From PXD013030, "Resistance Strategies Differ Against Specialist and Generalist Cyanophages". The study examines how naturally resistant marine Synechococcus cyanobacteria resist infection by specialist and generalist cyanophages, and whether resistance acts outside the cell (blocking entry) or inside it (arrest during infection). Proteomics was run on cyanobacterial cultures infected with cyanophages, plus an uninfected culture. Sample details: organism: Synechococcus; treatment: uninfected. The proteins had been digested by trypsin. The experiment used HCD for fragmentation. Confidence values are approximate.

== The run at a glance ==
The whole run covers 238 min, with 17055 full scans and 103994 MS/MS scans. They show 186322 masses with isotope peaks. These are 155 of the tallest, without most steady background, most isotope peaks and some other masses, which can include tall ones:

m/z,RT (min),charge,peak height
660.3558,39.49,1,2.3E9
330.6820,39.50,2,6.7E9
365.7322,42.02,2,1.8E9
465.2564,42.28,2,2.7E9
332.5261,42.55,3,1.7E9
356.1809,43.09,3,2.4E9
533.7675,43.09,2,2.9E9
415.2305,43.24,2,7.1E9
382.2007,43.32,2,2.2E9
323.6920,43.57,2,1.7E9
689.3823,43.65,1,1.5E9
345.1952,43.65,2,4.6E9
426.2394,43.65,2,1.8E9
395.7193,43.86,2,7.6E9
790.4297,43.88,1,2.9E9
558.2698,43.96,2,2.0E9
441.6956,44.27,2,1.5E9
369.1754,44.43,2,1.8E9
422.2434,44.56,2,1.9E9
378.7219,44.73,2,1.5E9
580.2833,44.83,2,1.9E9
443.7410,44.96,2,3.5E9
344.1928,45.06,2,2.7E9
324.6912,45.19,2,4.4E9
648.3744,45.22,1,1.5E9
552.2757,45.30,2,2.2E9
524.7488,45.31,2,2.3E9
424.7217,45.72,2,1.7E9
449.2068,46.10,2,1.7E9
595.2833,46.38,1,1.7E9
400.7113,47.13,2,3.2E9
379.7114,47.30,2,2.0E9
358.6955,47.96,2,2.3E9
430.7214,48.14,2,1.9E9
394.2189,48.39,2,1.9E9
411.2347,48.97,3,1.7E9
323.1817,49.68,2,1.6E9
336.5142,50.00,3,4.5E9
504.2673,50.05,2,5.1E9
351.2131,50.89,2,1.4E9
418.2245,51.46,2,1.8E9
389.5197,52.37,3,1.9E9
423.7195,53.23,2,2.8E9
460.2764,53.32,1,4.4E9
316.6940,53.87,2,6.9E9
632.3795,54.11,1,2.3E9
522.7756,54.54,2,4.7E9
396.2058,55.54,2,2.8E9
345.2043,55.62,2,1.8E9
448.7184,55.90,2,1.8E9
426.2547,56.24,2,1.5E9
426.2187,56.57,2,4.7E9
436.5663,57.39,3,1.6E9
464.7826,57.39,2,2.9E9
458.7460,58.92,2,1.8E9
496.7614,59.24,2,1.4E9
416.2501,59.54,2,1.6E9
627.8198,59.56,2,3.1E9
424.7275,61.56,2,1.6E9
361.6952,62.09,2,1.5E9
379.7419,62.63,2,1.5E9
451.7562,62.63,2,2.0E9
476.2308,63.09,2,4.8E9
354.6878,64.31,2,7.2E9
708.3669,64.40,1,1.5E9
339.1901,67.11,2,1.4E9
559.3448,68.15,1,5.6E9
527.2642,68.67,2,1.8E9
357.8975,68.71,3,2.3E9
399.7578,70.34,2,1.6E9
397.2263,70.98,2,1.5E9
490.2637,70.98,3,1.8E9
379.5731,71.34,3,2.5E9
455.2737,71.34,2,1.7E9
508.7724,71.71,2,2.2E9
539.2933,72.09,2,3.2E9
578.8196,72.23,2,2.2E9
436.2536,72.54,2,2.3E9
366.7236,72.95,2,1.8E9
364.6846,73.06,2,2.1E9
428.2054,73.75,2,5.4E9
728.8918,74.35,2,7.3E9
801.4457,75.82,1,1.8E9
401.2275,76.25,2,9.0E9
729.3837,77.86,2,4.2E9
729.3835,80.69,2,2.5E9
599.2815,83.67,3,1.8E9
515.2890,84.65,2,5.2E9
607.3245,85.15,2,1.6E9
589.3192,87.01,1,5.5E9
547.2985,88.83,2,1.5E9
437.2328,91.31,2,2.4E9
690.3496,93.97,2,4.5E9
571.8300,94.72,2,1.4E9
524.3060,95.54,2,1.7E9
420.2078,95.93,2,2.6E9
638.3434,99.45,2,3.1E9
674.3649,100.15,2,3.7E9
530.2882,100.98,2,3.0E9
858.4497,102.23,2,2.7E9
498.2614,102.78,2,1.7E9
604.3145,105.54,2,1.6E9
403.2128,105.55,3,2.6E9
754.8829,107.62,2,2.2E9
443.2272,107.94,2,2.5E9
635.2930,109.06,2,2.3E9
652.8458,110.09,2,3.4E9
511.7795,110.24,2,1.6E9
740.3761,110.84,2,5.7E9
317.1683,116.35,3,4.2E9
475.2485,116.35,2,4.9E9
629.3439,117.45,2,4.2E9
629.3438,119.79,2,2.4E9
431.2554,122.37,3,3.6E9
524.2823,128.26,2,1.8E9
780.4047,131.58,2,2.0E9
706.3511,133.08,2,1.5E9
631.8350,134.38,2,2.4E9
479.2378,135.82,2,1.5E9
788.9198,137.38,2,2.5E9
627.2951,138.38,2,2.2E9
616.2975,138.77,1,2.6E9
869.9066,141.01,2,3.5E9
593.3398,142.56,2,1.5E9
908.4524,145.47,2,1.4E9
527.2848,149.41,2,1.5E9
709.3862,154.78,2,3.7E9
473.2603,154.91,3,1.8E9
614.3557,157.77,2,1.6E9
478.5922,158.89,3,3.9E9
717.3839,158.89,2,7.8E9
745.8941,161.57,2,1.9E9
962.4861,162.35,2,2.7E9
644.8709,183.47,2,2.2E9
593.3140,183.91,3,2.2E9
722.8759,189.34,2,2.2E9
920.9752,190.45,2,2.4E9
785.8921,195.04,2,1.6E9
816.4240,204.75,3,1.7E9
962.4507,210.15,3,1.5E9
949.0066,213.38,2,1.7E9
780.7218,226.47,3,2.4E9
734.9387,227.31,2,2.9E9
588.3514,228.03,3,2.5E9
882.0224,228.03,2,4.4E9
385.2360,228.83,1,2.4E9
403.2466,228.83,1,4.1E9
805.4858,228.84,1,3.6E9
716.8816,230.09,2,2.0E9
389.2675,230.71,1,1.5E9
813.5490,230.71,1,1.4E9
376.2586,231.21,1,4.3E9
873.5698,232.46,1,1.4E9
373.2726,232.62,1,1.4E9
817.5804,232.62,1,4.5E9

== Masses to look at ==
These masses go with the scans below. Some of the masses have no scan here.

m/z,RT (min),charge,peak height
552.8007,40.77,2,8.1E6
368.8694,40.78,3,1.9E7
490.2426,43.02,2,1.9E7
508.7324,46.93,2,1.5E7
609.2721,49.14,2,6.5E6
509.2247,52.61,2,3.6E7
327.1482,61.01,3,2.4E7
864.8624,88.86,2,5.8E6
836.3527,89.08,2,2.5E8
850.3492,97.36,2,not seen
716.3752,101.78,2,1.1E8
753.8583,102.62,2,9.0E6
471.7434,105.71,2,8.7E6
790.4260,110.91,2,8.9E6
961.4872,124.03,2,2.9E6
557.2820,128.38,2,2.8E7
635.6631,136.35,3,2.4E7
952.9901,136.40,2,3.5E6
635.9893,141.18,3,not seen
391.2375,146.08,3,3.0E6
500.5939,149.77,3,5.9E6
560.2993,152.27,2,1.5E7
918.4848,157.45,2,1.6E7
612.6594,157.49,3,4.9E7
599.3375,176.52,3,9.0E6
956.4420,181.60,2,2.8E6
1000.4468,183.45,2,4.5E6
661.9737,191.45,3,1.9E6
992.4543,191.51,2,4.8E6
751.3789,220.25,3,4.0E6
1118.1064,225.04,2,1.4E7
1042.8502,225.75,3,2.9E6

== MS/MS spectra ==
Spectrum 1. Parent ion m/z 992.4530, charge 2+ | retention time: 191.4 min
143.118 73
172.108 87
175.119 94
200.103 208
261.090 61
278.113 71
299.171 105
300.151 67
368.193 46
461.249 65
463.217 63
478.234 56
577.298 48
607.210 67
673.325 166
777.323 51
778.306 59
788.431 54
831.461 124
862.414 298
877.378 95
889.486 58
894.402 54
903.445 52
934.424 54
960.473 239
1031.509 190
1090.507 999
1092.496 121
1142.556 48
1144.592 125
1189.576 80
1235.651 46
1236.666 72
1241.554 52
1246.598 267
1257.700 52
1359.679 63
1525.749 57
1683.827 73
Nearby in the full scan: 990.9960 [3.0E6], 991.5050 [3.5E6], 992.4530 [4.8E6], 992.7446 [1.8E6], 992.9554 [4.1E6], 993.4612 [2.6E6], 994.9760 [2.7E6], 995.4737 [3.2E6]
Ion assignments:
y10 1090.507
y8 862.414
y12 1246.598
b8-NH3 877.378
y11 1189.576
int. YN 278.113
y13 1359.679
b2 261.090
b7-NH3 778.306
y4 478.234
b8 894.402
b7-H2O 777.323
y5 577.298
Candidate: EMYNSLGVPMPGMVEAMK
Probability: 90%

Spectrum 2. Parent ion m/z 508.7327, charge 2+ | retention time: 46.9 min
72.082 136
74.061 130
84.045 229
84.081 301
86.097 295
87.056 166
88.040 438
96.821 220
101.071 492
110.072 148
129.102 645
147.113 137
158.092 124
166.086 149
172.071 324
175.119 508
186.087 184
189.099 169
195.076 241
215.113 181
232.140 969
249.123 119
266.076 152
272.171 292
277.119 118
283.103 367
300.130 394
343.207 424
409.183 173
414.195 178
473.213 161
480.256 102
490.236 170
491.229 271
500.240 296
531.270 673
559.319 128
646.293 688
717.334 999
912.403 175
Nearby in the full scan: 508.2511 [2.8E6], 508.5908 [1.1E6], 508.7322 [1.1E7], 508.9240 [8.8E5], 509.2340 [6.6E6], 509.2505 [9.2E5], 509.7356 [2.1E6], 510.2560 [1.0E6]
Ion assignments:
y7 717.334
y6 646.293
y5 531.270
y1 175.119
Imm-Q 101.071
Imm-D 88.040
y3 343.207
b3 300.130
b3-NH3 283.103
b2 172.071
y2 272.171
Imm-Q-NH3 84.045
int. GQ 186.087
y8-H2O^2 414.195
a1 87.056
y1-NH3 158.092
Candidate: NGQADGMAPR
Probability: 99%

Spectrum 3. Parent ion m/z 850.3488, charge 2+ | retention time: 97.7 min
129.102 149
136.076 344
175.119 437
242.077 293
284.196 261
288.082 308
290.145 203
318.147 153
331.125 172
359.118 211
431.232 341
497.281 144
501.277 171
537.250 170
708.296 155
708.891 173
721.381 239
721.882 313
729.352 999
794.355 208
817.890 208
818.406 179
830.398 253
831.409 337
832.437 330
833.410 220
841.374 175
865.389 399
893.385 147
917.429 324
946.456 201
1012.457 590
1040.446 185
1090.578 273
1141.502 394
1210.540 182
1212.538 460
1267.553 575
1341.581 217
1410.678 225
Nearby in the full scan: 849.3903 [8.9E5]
Ion assignments:
y9 1012.457
y11 1212.538
y8 865.389
y10 1141.502
b3 288.082
y12 1341.581
b4 359.118
y7 794.355
a4 331.125
y5 537.250
y1-H2O 129.102
Candidate: DS(+27.99)GAEAEFAEQSSESK
Probability: 80%
Alternative assignments: (+27.99)-DSGAEAEFAEQSSESK - 5%; anything else - 15%
The fragments leave the site open.

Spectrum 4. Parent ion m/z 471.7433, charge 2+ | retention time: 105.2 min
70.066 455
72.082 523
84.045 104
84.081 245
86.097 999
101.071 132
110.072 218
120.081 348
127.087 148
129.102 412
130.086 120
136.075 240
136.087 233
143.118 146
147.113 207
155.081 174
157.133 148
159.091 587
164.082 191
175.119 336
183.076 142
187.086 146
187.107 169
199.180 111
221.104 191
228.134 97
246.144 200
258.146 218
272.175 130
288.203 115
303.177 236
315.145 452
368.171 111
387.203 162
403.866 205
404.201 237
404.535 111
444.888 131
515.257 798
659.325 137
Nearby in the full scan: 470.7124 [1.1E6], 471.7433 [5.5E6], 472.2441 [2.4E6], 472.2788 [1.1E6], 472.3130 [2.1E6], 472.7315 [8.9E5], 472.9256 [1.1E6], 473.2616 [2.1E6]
Ion assignments:
Imm-L/I 86.097
y5 515.257
Imm-W 159.091
Imm-P 70.066
b3 315.145
y1 175.119
y3 303.177
a2 101.071
Candidate: AGWIPDGAR
Probability: 45%
Alternative assignments: anything else - 55%

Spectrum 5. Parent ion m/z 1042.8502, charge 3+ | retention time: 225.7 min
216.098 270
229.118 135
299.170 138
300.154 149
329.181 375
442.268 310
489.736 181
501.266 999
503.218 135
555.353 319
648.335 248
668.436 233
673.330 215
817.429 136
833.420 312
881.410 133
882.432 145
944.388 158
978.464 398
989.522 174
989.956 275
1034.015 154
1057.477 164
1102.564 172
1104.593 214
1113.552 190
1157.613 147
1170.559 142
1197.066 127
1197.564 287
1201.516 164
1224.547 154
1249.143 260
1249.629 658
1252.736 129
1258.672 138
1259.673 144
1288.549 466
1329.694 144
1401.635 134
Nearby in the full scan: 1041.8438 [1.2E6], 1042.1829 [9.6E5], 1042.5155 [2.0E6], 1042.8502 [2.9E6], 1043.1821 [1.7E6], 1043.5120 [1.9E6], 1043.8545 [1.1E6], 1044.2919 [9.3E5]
Ion assignments:
y5 501.266
y12 1288.549
b3 329.181
b5 555.353
b4 442.268
b2 216.098
y6 648.335
b6 668.436
y11 1201.516
y12-CH4SO 1224.547
y8 882.432
y13 1401.635
Candidate: SQILLIDPTSSNINDLISGM(+15.99)DYAFPGAEK via the M+1 peak
Probability: 85%
Alternative assignments: anything else - 15%

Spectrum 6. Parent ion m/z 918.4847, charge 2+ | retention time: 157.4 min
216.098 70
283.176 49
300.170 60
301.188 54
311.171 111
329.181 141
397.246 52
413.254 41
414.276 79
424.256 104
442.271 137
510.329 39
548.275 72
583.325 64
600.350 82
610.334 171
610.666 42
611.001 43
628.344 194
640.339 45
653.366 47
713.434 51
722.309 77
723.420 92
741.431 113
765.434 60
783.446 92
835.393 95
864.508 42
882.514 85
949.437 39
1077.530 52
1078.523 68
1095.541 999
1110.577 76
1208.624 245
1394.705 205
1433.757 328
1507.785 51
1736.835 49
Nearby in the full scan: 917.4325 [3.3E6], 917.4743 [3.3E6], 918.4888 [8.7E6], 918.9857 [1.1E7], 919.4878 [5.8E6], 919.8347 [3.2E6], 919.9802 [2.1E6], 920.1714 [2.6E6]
Ion assignments:
y9 1095.541
y10 1208.624
y11 1394.705
b6 628.344
b6-H2O 610.334
b4 329.181
b7 741.431
b4-H2O 311.171
b5-H2O 424.256
b7-H2O 723.420
a6 600.350
int. PQETHE 722.309
y9^2 548.275
b3 216.098
y9-NH3 1078.523
int. LW 300.170
a4 301.188
y9-H2O 1077.530
y12 1507.785
a7 713.434
y5 640.339
int. LLW 413.254
Candidate: GGTLLWIPQETHEINK
Probability: 90%

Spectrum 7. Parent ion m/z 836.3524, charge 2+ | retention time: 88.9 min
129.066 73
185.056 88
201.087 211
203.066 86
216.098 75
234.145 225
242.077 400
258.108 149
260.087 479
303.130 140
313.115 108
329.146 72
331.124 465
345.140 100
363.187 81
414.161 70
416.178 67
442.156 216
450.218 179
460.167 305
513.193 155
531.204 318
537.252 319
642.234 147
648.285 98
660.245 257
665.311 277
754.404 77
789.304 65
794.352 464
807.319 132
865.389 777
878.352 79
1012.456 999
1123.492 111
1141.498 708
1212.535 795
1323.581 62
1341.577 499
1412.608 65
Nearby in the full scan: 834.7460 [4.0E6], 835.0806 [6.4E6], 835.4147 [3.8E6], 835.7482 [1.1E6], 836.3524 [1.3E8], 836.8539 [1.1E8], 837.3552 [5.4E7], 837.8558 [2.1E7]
Ion assignments:
y9 1012.456
y11 1212.535
y8 865.389
y10 1141.498
y12 1341.577
b3 260.087
b4 331.124
y7 794.352
b3-H2O 242.077
y5 537.252
b6 531.204
b5 460.167
y6 665.311
b7 660.245
y2 234.145
b5-H2O 442.156
int. AE 201.087
y4 450.218
b6-H2O 513.193
int. EQ 258.108
b7-H2O 642.234
a4 303.130
b8 807.319
y10-H2O 1123.492
b4-H2O 313.115
int. EQS 345.140
y6-NH3 648.285
b2-H2O 185.056
b2 203.066
y3 363.187
b9 878.352
int. QS 216.098
int. GA 129.066
int. AEQ 329.146
int. AEQS 416.178
b8-H2O 789.304
y13 1412.608
Candidate: DSGAEAEFAEQSSESK
Probability: 99%

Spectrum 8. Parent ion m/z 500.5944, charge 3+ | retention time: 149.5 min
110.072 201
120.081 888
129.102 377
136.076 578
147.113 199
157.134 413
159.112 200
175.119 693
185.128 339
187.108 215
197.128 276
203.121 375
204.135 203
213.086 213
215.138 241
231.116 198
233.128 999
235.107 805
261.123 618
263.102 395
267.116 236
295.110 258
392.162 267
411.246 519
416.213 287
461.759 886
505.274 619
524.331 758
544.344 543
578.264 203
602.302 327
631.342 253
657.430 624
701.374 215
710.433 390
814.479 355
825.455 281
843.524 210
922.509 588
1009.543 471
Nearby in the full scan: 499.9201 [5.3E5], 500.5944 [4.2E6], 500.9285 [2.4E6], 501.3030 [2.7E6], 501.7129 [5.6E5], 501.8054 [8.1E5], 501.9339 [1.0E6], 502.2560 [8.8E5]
Ion assignments:
a2 233.128
y8^2 461.759
y4 524.331
y1 175.119
y9^2 505.274
b2 261.123
y8 922.509
Imm-Y 136.076
y3 411.246
y9 1009.543
y6 710.433
int. MV-CO 203.121
y7 825.455
b3 392.162
int. YM 295.110
int. YM-CO 267.116
int. VS 187.108
int. PD 213.086
b5 578.264
Imm-H 110.072
int. VS-CO 159.112
int. MV 231.116
Candidate: PYMVSPDSVLHVR
Probability: 99%

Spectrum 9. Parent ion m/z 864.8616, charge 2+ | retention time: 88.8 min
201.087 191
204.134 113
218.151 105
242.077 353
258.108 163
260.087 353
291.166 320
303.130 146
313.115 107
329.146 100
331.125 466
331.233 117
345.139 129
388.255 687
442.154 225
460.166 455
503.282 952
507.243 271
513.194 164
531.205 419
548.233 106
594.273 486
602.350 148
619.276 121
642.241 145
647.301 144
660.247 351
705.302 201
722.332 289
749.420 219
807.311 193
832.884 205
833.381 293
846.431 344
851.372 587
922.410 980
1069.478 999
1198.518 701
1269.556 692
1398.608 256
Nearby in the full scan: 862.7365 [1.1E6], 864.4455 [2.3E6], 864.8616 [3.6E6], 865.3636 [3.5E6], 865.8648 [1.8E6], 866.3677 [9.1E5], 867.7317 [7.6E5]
Ion assignments: none
Candidate: unknown

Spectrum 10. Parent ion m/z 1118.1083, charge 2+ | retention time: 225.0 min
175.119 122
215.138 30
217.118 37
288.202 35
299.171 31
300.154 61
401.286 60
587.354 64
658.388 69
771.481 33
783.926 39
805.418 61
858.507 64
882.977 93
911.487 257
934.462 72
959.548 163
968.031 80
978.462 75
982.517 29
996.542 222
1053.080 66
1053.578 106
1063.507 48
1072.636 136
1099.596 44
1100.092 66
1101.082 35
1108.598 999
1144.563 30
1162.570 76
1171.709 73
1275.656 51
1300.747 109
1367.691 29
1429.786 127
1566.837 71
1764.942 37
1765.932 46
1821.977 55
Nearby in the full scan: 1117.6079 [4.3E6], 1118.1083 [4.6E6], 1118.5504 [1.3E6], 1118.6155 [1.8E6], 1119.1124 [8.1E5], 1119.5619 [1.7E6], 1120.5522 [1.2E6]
Ion assignments:
precursor-H2O^2 1108.598
y17^2 911.487
y19^2 996.542
y9 959.548
y10 1072.636
y13 1429.786
y1 175.119
y12 1300.747
y20^2 isotope 1053.578
y16^2 882.977
y18^2 968.031
b11 1162.570
y11 1171.709
b9 934.462
y14 1566.837
y6 658.388
y20^2 1053.080
y8 858.507
y5 587.354
b3 300.154
b8 805.418
y3 401.286
y17 1821.977
b12 1275.656
b10 1063.507
y16 isotope 1765.932
y14^2 783.926
y16 1764.942
y2 288.202
b11-H2O 1144.563
a2 215.138
Candidate: ELGLGPTHEEVITSLAGELLR via the M+1 peak
Probability: 99%

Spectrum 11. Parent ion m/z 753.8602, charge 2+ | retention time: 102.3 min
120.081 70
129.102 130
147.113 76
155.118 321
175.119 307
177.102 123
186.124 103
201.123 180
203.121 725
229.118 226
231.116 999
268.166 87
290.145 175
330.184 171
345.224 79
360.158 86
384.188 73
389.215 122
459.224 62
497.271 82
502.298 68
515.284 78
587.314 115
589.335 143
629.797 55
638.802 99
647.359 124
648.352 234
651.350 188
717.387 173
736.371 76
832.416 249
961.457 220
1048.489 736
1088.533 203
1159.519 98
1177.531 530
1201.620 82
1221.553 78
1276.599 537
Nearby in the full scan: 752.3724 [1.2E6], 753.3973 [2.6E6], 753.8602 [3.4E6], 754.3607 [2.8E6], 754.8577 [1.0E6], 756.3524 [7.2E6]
Ion assignments:
b2 231.116
y9 1048.489
a2 203.121
y11 1276.599
y10 1177.531
y1 175.119
y7 832.416
int. VE 229.118
y8 961.457
int. SL 201.123
y2 290.145
y6 717.387
b3 330.184
y5 589.335
y3 389.215
y11^2 638.802
y10-H2O 1159.519
int. MVE 360.158
y4 502.298
b4 459.224
y11-H2O^2 629.797
Candidate: VMVESEDQSLVDR
Probability: 99%

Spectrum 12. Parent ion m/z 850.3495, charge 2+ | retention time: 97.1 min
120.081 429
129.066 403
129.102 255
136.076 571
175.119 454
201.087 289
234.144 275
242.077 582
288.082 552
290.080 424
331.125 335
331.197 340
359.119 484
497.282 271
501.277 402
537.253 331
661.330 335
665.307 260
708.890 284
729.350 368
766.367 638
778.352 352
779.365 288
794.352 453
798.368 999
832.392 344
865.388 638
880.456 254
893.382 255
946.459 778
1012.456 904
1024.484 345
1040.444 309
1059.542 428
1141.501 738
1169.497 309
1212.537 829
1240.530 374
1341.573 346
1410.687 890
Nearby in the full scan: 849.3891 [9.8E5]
Compared with scan 7, this peptide measures about 27.99 Da heavier. Shared peaks include scan 7's y5, y6, y7, y8, y9, y10, y11 and y12. Moved by the same mass: that scan's b3 to 288.082, b4 to 359.119.
Ion assignments:
y9 1012.456
y11 1212.537
y10 1141.501
y8 865.388
b3 288.082
b4 359.119
y7 794.352
Imm-F 120.081
y12 1341.573
a4 331.125
y5 537.253
y2 234.144
y6 665.307
y1-H2O 129.102
Candidate: DS(+27.99)GAEAEFAEQSSESK
Probability: 75%
Alternative assignments: (+27.99)-DSGAEAEFAEQSSESK - 10%; anything else - 15%
The fragments leave the site open.

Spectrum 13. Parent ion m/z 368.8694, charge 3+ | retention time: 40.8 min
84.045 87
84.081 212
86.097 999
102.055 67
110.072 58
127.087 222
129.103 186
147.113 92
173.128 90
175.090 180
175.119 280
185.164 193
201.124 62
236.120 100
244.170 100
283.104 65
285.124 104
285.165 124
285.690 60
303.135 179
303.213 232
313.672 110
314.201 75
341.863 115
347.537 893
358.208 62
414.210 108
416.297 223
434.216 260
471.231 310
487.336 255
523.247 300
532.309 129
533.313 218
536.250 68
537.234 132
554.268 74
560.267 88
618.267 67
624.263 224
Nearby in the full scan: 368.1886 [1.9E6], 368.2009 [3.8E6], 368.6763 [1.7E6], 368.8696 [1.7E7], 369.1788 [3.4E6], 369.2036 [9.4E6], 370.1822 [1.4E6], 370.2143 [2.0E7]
Ion assignments:
Imm-L/I 86.097
precursor-CH4SO^3 347.537
b4 471.231
y1 175.119
y4 487.336
y2 303.213
y3 416.297
Imm-K-NH3 84.081
b2 285.165
b3 414.210
b4^2 236.120
y4^2 244.170
Imm-E-H2O 84.045
b5-CH4SO 554.268
Imm-E 102.055
b5 618.267
Candidate: RQEGM(+15.99)ALKR
Probability: 99%

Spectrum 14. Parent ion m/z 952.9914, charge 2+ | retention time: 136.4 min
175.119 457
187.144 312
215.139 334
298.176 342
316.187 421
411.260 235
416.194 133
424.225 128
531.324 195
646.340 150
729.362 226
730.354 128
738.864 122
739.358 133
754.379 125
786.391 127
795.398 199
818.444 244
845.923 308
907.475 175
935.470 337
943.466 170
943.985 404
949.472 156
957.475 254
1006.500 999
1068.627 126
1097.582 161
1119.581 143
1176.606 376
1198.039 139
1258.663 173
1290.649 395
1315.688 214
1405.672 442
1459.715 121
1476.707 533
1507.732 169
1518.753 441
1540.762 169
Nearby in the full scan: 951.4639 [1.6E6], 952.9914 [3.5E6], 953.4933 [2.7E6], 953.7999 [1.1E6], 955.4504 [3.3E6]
Ion assignments:
y9 1006.500
y14 1476.707
y1 175.119
y13 1405.672
b3 316.187
precursor-H2O^2 943.985
y12 1290.649
y11 1176.606
b3-H2O 298.176
b2 215.139
a2 187.144
y16^2 845.923
y7 818.444
b4-H2O 411.260
y15^2 795.398
y4 531.324
y8 949.472
y10 1119.581
y14-NH3^2 730.354
b8 786.391
y14^2 738.864
Candidate: TLTIADNGIGMTADEVKR
Probability: 99%

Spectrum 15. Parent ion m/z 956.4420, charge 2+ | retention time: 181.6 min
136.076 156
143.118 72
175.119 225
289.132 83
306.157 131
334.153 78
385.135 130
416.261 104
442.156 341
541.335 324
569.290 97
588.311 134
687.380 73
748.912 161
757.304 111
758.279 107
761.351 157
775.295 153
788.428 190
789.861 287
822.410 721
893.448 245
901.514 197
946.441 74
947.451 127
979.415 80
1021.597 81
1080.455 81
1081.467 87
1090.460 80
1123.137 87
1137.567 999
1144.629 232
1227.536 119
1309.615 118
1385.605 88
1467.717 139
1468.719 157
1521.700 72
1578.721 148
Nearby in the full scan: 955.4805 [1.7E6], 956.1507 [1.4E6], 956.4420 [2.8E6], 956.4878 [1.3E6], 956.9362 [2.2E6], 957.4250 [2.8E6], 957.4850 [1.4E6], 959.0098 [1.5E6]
Ion assignments:
y10 1137.567
y7 822.410
y15^2 789.861
y8 893.448
y1 175.119
y14^2 761.351
Imm-Y 136.076
y15 1578.721
a2 306.157
int. PDGD 385.135
y12 1309.615
y10^2 569.290
b10 1090.460
b2 334.153
y14 1521.700
Candidate: WFGPDGDPFAPQTSYAR
Probability: 90%

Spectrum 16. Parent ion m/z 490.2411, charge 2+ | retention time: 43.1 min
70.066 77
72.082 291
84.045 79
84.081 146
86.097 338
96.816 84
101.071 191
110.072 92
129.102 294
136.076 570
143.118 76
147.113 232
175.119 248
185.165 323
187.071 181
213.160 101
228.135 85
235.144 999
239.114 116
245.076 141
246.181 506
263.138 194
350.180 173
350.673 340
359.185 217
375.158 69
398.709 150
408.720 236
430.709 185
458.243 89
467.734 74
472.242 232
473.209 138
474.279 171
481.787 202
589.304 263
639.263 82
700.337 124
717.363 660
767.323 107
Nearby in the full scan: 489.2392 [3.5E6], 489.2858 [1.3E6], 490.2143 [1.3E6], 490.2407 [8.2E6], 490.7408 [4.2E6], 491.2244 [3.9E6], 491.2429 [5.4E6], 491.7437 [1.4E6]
Ion assignments:
Imm-L/I 86.097
a2 185.165
y1-H2O 129.102
Imm-V 72.082
y1 147.113
Imm-Q 101.071
Imm-K-NH3 84.081
y6 767.323
b2 213.160
precursor-CH4SO^2 458.243
y5 639.263
Imm-E-H2O 84.045
y6-H2O^2 375.158
Candidate: LVQSEM(+15.99)EK
Probability: 90%

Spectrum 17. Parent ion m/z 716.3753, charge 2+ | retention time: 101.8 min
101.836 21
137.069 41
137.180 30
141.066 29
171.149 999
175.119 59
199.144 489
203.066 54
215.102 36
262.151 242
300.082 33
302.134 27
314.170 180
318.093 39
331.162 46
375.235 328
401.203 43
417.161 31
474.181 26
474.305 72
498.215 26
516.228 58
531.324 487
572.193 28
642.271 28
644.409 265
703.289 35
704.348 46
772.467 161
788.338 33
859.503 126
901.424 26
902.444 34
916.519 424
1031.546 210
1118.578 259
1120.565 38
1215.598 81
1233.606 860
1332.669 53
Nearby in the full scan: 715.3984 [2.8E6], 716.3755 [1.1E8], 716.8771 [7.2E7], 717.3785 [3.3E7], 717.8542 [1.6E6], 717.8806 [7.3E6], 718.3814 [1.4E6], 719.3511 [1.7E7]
Ion assignments:
a2 171.149
y12 1233.606
b2 199.144
y5 531.324
y9 916.519
y3 375.235
y6 644.409
y11 1118.578
y2 262.151
y10 1031.546
b3 314.170
y7 772.467
y8 859.503
y12-H2O 1215.598
y4 474.305
y1 175.119
b5 516.228
int. DS 203.066
y13 1332.669
b4 401.203
int. DSD 318.093
int. VD 215.102
b8 788.338
int. DSD-H2O 300.082
int. VDSD 417.161
b7-H2O 642.271
int. VDS 302.134
b9 901.424
b5-H2O 498.215
Candidate: VVDSDGSQLGVISR
Probability: 99%

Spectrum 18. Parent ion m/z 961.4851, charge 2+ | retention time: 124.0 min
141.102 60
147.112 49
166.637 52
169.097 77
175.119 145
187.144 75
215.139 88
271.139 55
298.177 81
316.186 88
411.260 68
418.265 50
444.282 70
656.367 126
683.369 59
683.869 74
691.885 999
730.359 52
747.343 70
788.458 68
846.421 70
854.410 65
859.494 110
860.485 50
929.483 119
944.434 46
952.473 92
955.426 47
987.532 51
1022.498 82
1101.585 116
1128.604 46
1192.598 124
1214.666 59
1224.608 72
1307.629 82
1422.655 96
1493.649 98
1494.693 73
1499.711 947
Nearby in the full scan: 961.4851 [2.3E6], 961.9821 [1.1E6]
Compared with scan 14, this peptide measures about 16.99 Da heavier. Shared peaks include that scan's b2, b3 and y1. Moved by the same mass, divided by the ion's charge: scan 14's y12 to 1307.629, y13 to 1422.655, y14^2 to 747.343, y16^2 to 854.410.
Ion assignments:
y1 175.119
y11 1192.598
precursor-CH4SO^2 929.483
y13 1422.655
precursor-H2O^2 952.473
b2 215.139
b3 316.186
y12 1307.629
y9 1022.498
b3-H2O 298.177
a2 187.144
y14^2 747.343
b4-H2O 411.260
y16^2 854.410
b7 730.359
y11-CH4SO 1128.604
Candidate: TLTIADN(+0.98)GIGM(+15.99)TADEVKR
Probability: 90%

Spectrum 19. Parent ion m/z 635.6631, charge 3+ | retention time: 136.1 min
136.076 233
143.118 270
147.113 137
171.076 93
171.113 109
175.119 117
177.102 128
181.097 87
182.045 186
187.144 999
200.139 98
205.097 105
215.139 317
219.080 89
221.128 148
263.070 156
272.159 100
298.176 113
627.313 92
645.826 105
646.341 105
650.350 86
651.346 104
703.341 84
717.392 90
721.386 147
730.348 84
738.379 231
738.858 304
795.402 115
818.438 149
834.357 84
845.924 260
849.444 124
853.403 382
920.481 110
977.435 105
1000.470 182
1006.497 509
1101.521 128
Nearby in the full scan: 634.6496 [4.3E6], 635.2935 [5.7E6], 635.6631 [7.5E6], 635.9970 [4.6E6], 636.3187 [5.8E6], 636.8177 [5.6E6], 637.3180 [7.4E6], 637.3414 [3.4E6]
The same neutral mass as scan 14, in a different charge state and at about the same time. The peaks in common include scan 14's b2, y1, y7, y9, y14^2, y15^2 and y16^2.
Ion assignments:
a2 187.144
y9 1006.497
b2 215.139
y14^2 738.858
y16^2 845.924
y7 818.438
y1 175.119
y15^2 795.402
b3-H2O 298.176
y12^2 645.826
y6 717.392
y14-NH3^2 730.348
y13^2 703.341
Candidate: TLTIADNGIGMTADEVKR
Probability: 99%
Probable second peptide in the scan: GLTFDSGGYNLK/2 at m/z 636.32, with y1 147.113, b2 171.113, b3 272.159, y6 651.346, y7 738.379, y8 853.403, y9 1000.470, y10 1101.521

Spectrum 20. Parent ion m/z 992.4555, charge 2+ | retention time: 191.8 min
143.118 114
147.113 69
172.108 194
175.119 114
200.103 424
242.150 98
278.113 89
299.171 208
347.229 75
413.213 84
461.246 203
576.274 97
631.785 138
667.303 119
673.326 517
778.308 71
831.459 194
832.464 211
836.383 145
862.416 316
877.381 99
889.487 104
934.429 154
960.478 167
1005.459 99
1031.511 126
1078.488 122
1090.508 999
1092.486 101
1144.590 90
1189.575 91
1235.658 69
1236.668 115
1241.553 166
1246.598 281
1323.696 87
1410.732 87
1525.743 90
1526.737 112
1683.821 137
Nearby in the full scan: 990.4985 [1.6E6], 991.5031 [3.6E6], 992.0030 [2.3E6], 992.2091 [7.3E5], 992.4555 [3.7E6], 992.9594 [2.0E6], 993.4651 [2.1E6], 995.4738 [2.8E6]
Same precursor as scan 1 and at about the same time. Recurring here: scan 1's y8, y10, y11 and y12.
Ion assignments:
y10 1090.508
y8 862.416
y12 1246.598
b8-NH3 877.381
y11 1189.575
b7-NH3 778.308
y1 147.113
Candidate: EMYNSLGVPMPGMVEAMK
Probability: 90%

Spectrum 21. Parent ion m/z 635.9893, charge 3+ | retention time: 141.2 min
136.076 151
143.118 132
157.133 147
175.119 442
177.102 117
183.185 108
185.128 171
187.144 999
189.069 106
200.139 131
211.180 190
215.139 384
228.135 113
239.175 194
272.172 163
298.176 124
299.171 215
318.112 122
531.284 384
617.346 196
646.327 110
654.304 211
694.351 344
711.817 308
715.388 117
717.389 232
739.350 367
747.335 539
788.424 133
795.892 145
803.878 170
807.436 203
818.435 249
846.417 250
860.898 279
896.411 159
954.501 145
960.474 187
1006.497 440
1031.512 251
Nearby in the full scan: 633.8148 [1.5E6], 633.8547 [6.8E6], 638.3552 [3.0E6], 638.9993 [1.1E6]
Against scan 14, the neutral mass is about 0.98 Da heavier. The peaks in common include that scan's b2, y1, y7 and y9. Moved by the same mass, divided by the ion's charge: scan 14's y14^2 to 739.350, y15^2 to 795.892, y16^2 to 846.417.
Ion assignments:
a2 187.144
y1 175.119
y9 1006.497
b2 215.139
y14^2 739.350
y16^2 846.417
y7 818.435
y6 717.389
y15^2 795.892
b3-H2O 298.176
int. GIG 228.135
Candidate: TLTIADN(+0.98)GIGMTADEVKR
Probability: 85%
Alternative assignments: anything else - 15%

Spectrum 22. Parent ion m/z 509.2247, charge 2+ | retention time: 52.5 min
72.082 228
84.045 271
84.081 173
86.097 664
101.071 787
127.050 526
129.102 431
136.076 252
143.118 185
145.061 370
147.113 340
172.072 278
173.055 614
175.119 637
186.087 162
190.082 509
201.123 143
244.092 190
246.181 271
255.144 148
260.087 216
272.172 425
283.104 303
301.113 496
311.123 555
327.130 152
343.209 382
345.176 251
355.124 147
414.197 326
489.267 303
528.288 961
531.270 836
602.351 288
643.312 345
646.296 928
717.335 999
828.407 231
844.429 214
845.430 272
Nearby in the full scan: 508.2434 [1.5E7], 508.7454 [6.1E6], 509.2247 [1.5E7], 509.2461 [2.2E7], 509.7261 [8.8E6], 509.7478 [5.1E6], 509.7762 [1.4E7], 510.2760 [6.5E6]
Against scan 2, the neutral mass is about 0.98 Da heavier. The peaks in common include scan 2's y1, y2, y3, y5, y6 and y7. Moved by the same mass: that scan's b2 to 173.055, b3 to 301.113.
Ion assignments:
y7 717.335
y6 646.296
y5 531.270
Imm-Q 101.071
y1 175.119
b2 173.055
b3 301.113
y2 272.172
y3 343.209
a2 145.061
y8-H2O^2 414.197
b3-H2O 283.104
Imm-Q-NH3 84.045
int. ADG 244.092
int. GQ 186.087
y2-NH3 255.144
b4-NH3 355.124
Candidate: N(+0.98)GQADGMAPR
Probability: 95%

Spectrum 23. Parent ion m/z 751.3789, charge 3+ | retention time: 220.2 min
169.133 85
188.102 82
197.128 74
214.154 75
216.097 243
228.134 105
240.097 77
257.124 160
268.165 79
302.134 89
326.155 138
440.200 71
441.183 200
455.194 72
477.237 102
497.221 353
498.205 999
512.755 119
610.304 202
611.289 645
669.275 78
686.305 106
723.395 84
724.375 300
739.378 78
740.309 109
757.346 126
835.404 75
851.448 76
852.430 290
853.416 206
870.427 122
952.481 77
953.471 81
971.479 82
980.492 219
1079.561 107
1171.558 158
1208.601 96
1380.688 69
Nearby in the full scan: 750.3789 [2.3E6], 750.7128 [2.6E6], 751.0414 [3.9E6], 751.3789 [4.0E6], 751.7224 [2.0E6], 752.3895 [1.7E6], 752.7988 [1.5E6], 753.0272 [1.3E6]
Ion assignments:
b12 1171.558
b10 953.471
y7 952.481
a3 214.154
y11-NH3 1380.688
Candidate: AGLPDGEDVVAFQC(+57.02)RNPIHR via the M+1 peak
Probability: 50%
Alternative assignments: anything else - 50%

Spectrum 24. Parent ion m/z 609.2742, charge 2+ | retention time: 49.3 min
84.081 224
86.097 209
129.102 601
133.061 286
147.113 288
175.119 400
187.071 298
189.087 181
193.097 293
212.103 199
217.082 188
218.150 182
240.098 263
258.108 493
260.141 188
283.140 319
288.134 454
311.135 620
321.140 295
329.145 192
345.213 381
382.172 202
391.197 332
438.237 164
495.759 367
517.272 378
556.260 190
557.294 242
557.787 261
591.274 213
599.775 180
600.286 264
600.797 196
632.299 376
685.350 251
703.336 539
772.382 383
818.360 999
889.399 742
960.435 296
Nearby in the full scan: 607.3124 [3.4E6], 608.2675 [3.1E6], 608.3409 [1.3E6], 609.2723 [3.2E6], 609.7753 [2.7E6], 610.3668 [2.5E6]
Ion assignments:
y8 818.360
y9 889.399
b4-H2O 311.135
y7 703.336
b3 258.108
y1 175.119
y5 517.272
y6 632.299
b2 187.071
y10 960.435
b3-H2O 240.098
b5-H2O 382.172
b4 329.145
Candidate: Q(+0.98)GAAADADAEAAR
Probability: 99%

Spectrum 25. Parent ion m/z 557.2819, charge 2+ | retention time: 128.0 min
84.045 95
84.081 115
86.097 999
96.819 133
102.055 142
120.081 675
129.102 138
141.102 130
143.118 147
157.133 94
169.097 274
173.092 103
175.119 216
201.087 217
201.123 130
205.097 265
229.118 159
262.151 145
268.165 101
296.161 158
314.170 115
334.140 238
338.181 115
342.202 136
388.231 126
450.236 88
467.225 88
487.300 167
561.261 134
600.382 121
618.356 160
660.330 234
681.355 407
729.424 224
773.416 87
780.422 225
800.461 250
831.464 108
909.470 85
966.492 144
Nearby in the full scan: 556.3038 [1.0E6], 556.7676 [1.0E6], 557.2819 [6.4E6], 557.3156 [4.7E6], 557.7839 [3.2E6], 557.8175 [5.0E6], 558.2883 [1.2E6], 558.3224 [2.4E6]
Ion assignments:
Imm-L/I 86.097
Imm-F 120.081
y5 681.355
b2 205.097
b3 334.140
y6 780.422
y1 175.119
int. EV 229.118
y8 966.492
Imm-E 102.055
int. VT 201.123
y2 338.181
Imm-E-H2O 84.045
y3 467.225
y7 909.470
Candidate: FGEVTLEYR
Probability: 99%

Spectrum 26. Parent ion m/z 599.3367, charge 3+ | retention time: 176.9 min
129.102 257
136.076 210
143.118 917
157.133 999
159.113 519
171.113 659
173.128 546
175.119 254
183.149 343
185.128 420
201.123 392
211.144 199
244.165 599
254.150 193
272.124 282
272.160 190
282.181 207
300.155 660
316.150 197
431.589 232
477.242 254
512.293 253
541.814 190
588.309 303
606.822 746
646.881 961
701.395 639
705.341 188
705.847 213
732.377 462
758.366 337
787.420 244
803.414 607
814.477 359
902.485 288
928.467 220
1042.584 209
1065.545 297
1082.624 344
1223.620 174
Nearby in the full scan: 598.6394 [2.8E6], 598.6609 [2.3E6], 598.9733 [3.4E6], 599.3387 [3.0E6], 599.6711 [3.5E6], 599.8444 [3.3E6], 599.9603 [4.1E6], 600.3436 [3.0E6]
Ion assignments: none
Candidate: unknown

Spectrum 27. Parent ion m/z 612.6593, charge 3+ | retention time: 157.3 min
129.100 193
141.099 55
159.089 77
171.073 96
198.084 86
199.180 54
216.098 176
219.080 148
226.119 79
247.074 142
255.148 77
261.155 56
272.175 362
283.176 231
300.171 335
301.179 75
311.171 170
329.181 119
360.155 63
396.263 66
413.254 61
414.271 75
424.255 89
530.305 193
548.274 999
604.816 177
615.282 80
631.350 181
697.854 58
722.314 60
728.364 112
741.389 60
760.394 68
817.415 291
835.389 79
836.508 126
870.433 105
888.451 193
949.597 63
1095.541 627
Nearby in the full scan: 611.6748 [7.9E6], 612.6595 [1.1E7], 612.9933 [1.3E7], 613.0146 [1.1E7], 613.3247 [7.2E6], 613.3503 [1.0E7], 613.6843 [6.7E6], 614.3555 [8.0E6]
Same neutral mass as scan 6, in a different charge state and at about the same time. Recurring here: that scan's b3, b4, y9 and y9^2.
Ion assignments:
y9^2 548.274
y9 1095.541
int. LW-CO 272.175
int. LW 300.171
y10^2 604.816
b3 216.098
b4-H2O 311.171
b4 329.181
y7 870.433
b5-H2O 424.255
b3-H2O 198.084
int. PQ 226.119
Imm-W 159.089
int. LLW 413.254
int. PQETHE 722.314
y6 741.389
y11^2 697.854
y2 261.155
Candidate: GGTLLWIPQETHEINK
Probability: 99%
Probable second peptide in the scan: VKPGNLVGAIAGETGLQGR/3 at m/z 613.01, with y5 530.305, y6 631.350, y7 760.394, y8 817.415, y9 888.451

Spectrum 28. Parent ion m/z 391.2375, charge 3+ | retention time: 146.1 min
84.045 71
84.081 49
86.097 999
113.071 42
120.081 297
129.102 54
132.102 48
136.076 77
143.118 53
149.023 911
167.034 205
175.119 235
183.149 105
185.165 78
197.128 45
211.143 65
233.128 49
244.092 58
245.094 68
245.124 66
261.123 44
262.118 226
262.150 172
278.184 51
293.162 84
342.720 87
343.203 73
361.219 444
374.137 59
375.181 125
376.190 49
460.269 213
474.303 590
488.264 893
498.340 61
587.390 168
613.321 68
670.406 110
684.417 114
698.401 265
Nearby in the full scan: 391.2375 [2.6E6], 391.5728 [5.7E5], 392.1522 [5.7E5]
Ion assignments:
Imm-L/I 86.097
b4 488.264
y4 474.303
y3 361.219
b6 698.401
y1 175.119
a4 460.269
y2 262.150
y5 587.390
b3 375.181
a6 670.406
int. LP-CO 183.149
y6^2 342.720
b5^2 293.162
y2-NH3 245.124
int. LP 211.143
Candidate: RMSLPLLVSR
Probability: 99%

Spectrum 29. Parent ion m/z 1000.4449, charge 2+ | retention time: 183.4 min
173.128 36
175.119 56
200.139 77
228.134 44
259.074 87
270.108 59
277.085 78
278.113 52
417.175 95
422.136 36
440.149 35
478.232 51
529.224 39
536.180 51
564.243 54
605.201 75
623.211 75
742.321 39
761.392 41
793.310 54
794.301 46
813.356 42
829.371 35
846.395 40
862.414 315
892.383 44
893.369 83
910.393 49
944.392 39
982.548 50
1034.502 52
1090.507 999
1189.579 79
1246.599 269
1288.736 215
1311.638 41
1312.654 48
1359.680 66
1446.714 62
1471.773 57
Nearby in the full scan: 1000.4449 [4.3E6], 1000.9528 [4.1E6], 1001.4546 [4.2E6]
Compared with scan 20, this peptide measures about 15.98 Da heavier. The peaks in common include that scan's y8, y10, y11 and y12.
Ion assignments:
y10 1090.507
y8 862.414
y12 1246.599
b2-H2O 259.074
b8-NH3 893.369
y11 1189.579
b2 277.085
b5-H2O 623.211
y13 1359.680
y14 1446.714
b7-H2O 793.310
int. YN 278.113
b4-H2O 536.180
y4 478.232
b8 910.393
b7-NH3 794.301
b8-H2O 892.383
b8-CH4SO 846.395
b3-H2O 422.136
b3 440.149
Candidate: EM(+15.99)YNSLGVPMPGMVEAMK
Probability: 90%

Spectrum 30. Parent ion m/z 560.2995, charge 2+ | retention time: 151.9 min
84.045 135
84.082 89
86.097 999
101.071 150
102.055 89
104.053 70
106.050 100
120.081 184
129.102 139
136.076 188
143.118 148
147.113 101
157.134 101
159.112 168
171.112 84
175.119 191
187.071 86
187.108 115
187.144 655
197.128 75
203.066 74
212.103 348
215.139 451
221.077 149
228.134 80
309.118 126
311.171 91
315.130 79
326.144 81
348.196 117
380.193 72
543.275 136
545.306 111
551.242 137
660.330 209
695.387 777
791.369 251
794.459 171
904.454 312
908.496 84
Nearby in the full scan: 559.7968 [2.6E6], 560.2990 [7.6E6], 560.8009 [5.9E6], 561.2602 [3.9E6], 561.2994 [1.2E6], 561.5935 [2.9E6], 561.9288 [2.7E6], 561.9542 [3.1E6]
Ion assignments:
Imm-L/I 86.097
y5 695.387
b2 212.103
y1 175.119
Imm-Y 136.076
Imm-F 120.081
y6 794.459
b3-NH3 309.118
y5^2 348.196
int. PNV 311.171
y7 908.496
b3 326.144
int. VP 197.128
Candidate: NPNVPYFLR
Probability: 99%
Probable second peptide in the scan: TLLMDLEQR/2 at m/z 559.80, with b2 215.139, y4 545.306, y5 660.330, y6 791.369, y7 904.454

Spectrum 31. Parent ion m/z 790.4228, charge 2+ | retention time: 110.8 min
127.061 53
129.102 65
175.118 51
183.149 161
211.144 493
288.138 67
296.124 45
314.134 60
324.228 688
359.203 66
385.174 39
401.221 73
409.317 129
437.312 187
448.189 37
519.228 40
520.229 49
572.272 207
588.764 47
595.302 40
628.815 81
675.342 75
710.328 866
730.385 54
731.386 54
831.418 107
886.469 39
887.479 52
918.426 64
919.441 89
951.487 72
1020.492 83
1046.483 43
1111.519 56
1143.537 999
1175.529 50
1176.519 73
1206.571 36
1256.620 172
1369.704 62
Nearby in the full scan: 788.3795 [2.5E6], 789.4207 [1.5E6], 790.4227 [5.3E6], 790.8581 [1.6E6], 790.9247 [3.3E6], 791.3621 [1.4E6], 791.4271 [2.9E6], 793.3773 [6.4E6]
Ion assignments:
y11 1143.537
b3 324.228
b2 211.144
y11^2 572.272
b4 437.312
y12 1256.620
a2 183.149
a4 409.317
y12^2 628.815
y3 359.203
y9 918.426
y13 1369.704
int. EPS 314.134
y1 175.118
int. EPS-H2O 296.124
y10 1046.483
Candidate: PLILPQSGTGQEPSR
Probability: 99%

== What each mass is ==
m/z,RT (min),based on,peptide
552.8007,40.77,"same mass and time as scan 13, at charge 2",RQEGM(+15.99)ALKR
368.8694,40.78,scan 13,RQEGM(+15.99)ALKR
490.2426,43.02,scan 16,LVQSEM(+15.99)EK
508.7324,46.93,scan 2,NGQADGMAPR
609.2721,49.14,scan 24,Q(+0.98)GAAADADAEAAR
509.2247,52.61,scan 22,N(+0.98)GQADGMAPR
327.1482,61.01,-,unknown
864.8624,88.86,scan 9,unknown
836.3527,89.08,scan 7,DSGAEAEFAEQSSESK
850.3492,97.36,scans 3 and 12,DS(+27.99)GAEAEFAEQSSESK (site uncertain)
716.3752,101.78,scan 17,VVDSDGSQLGVISR
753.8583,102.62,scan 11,VMVESEDQSLVDR
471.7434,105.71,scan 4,AGWIPDGAR (only a guess)
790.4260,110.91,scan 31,PLILPQSGTGQEPSR
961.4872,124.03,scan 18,TLTIADN(+0.98)GIGM(+15.99)TADEVKR
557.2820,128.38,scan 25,FGEVTLEYR
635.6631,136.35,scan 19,TLTIADNGIGMTADEVKR
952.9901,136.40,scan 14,TLTIADNGIGMTADEVKR
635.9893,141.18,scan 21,TLTIADN(+0.98)GIGMTADEVKR
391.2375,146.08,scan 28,RMSLPLLVSR
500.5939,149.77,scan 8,PYMVSPDSVLHVR
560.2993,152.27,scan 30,NPNVPYFLR
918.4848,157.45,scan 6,GGTLLWIPQETHEINK
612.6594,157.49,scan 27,GGTLLWIPQETHEINK
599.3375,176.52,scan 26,unknown
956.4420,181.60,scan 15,WFGPDGDPFAPQTSYAR
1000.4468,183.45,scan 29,EM(+15.99)YNSLGVPMPGMVEAMK
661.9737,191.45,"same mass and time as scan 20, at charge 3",EMYNSLGVPMPGMVEAMK
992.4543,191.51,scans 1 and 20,EMYNSLGVPMPGMVEAMK
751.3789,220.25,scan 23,AGLPDGEDVVAFQC(+57.02)RNPIHR via the M+1 peak (only a guess)
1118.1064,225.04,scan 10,ELGLGPTHEEVITSLAGELLR via the M+1 peak
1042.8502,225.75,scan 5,SQILLIDPTSSNINDLISGM(+15.99)DYAFPGAEK via the M+1 peak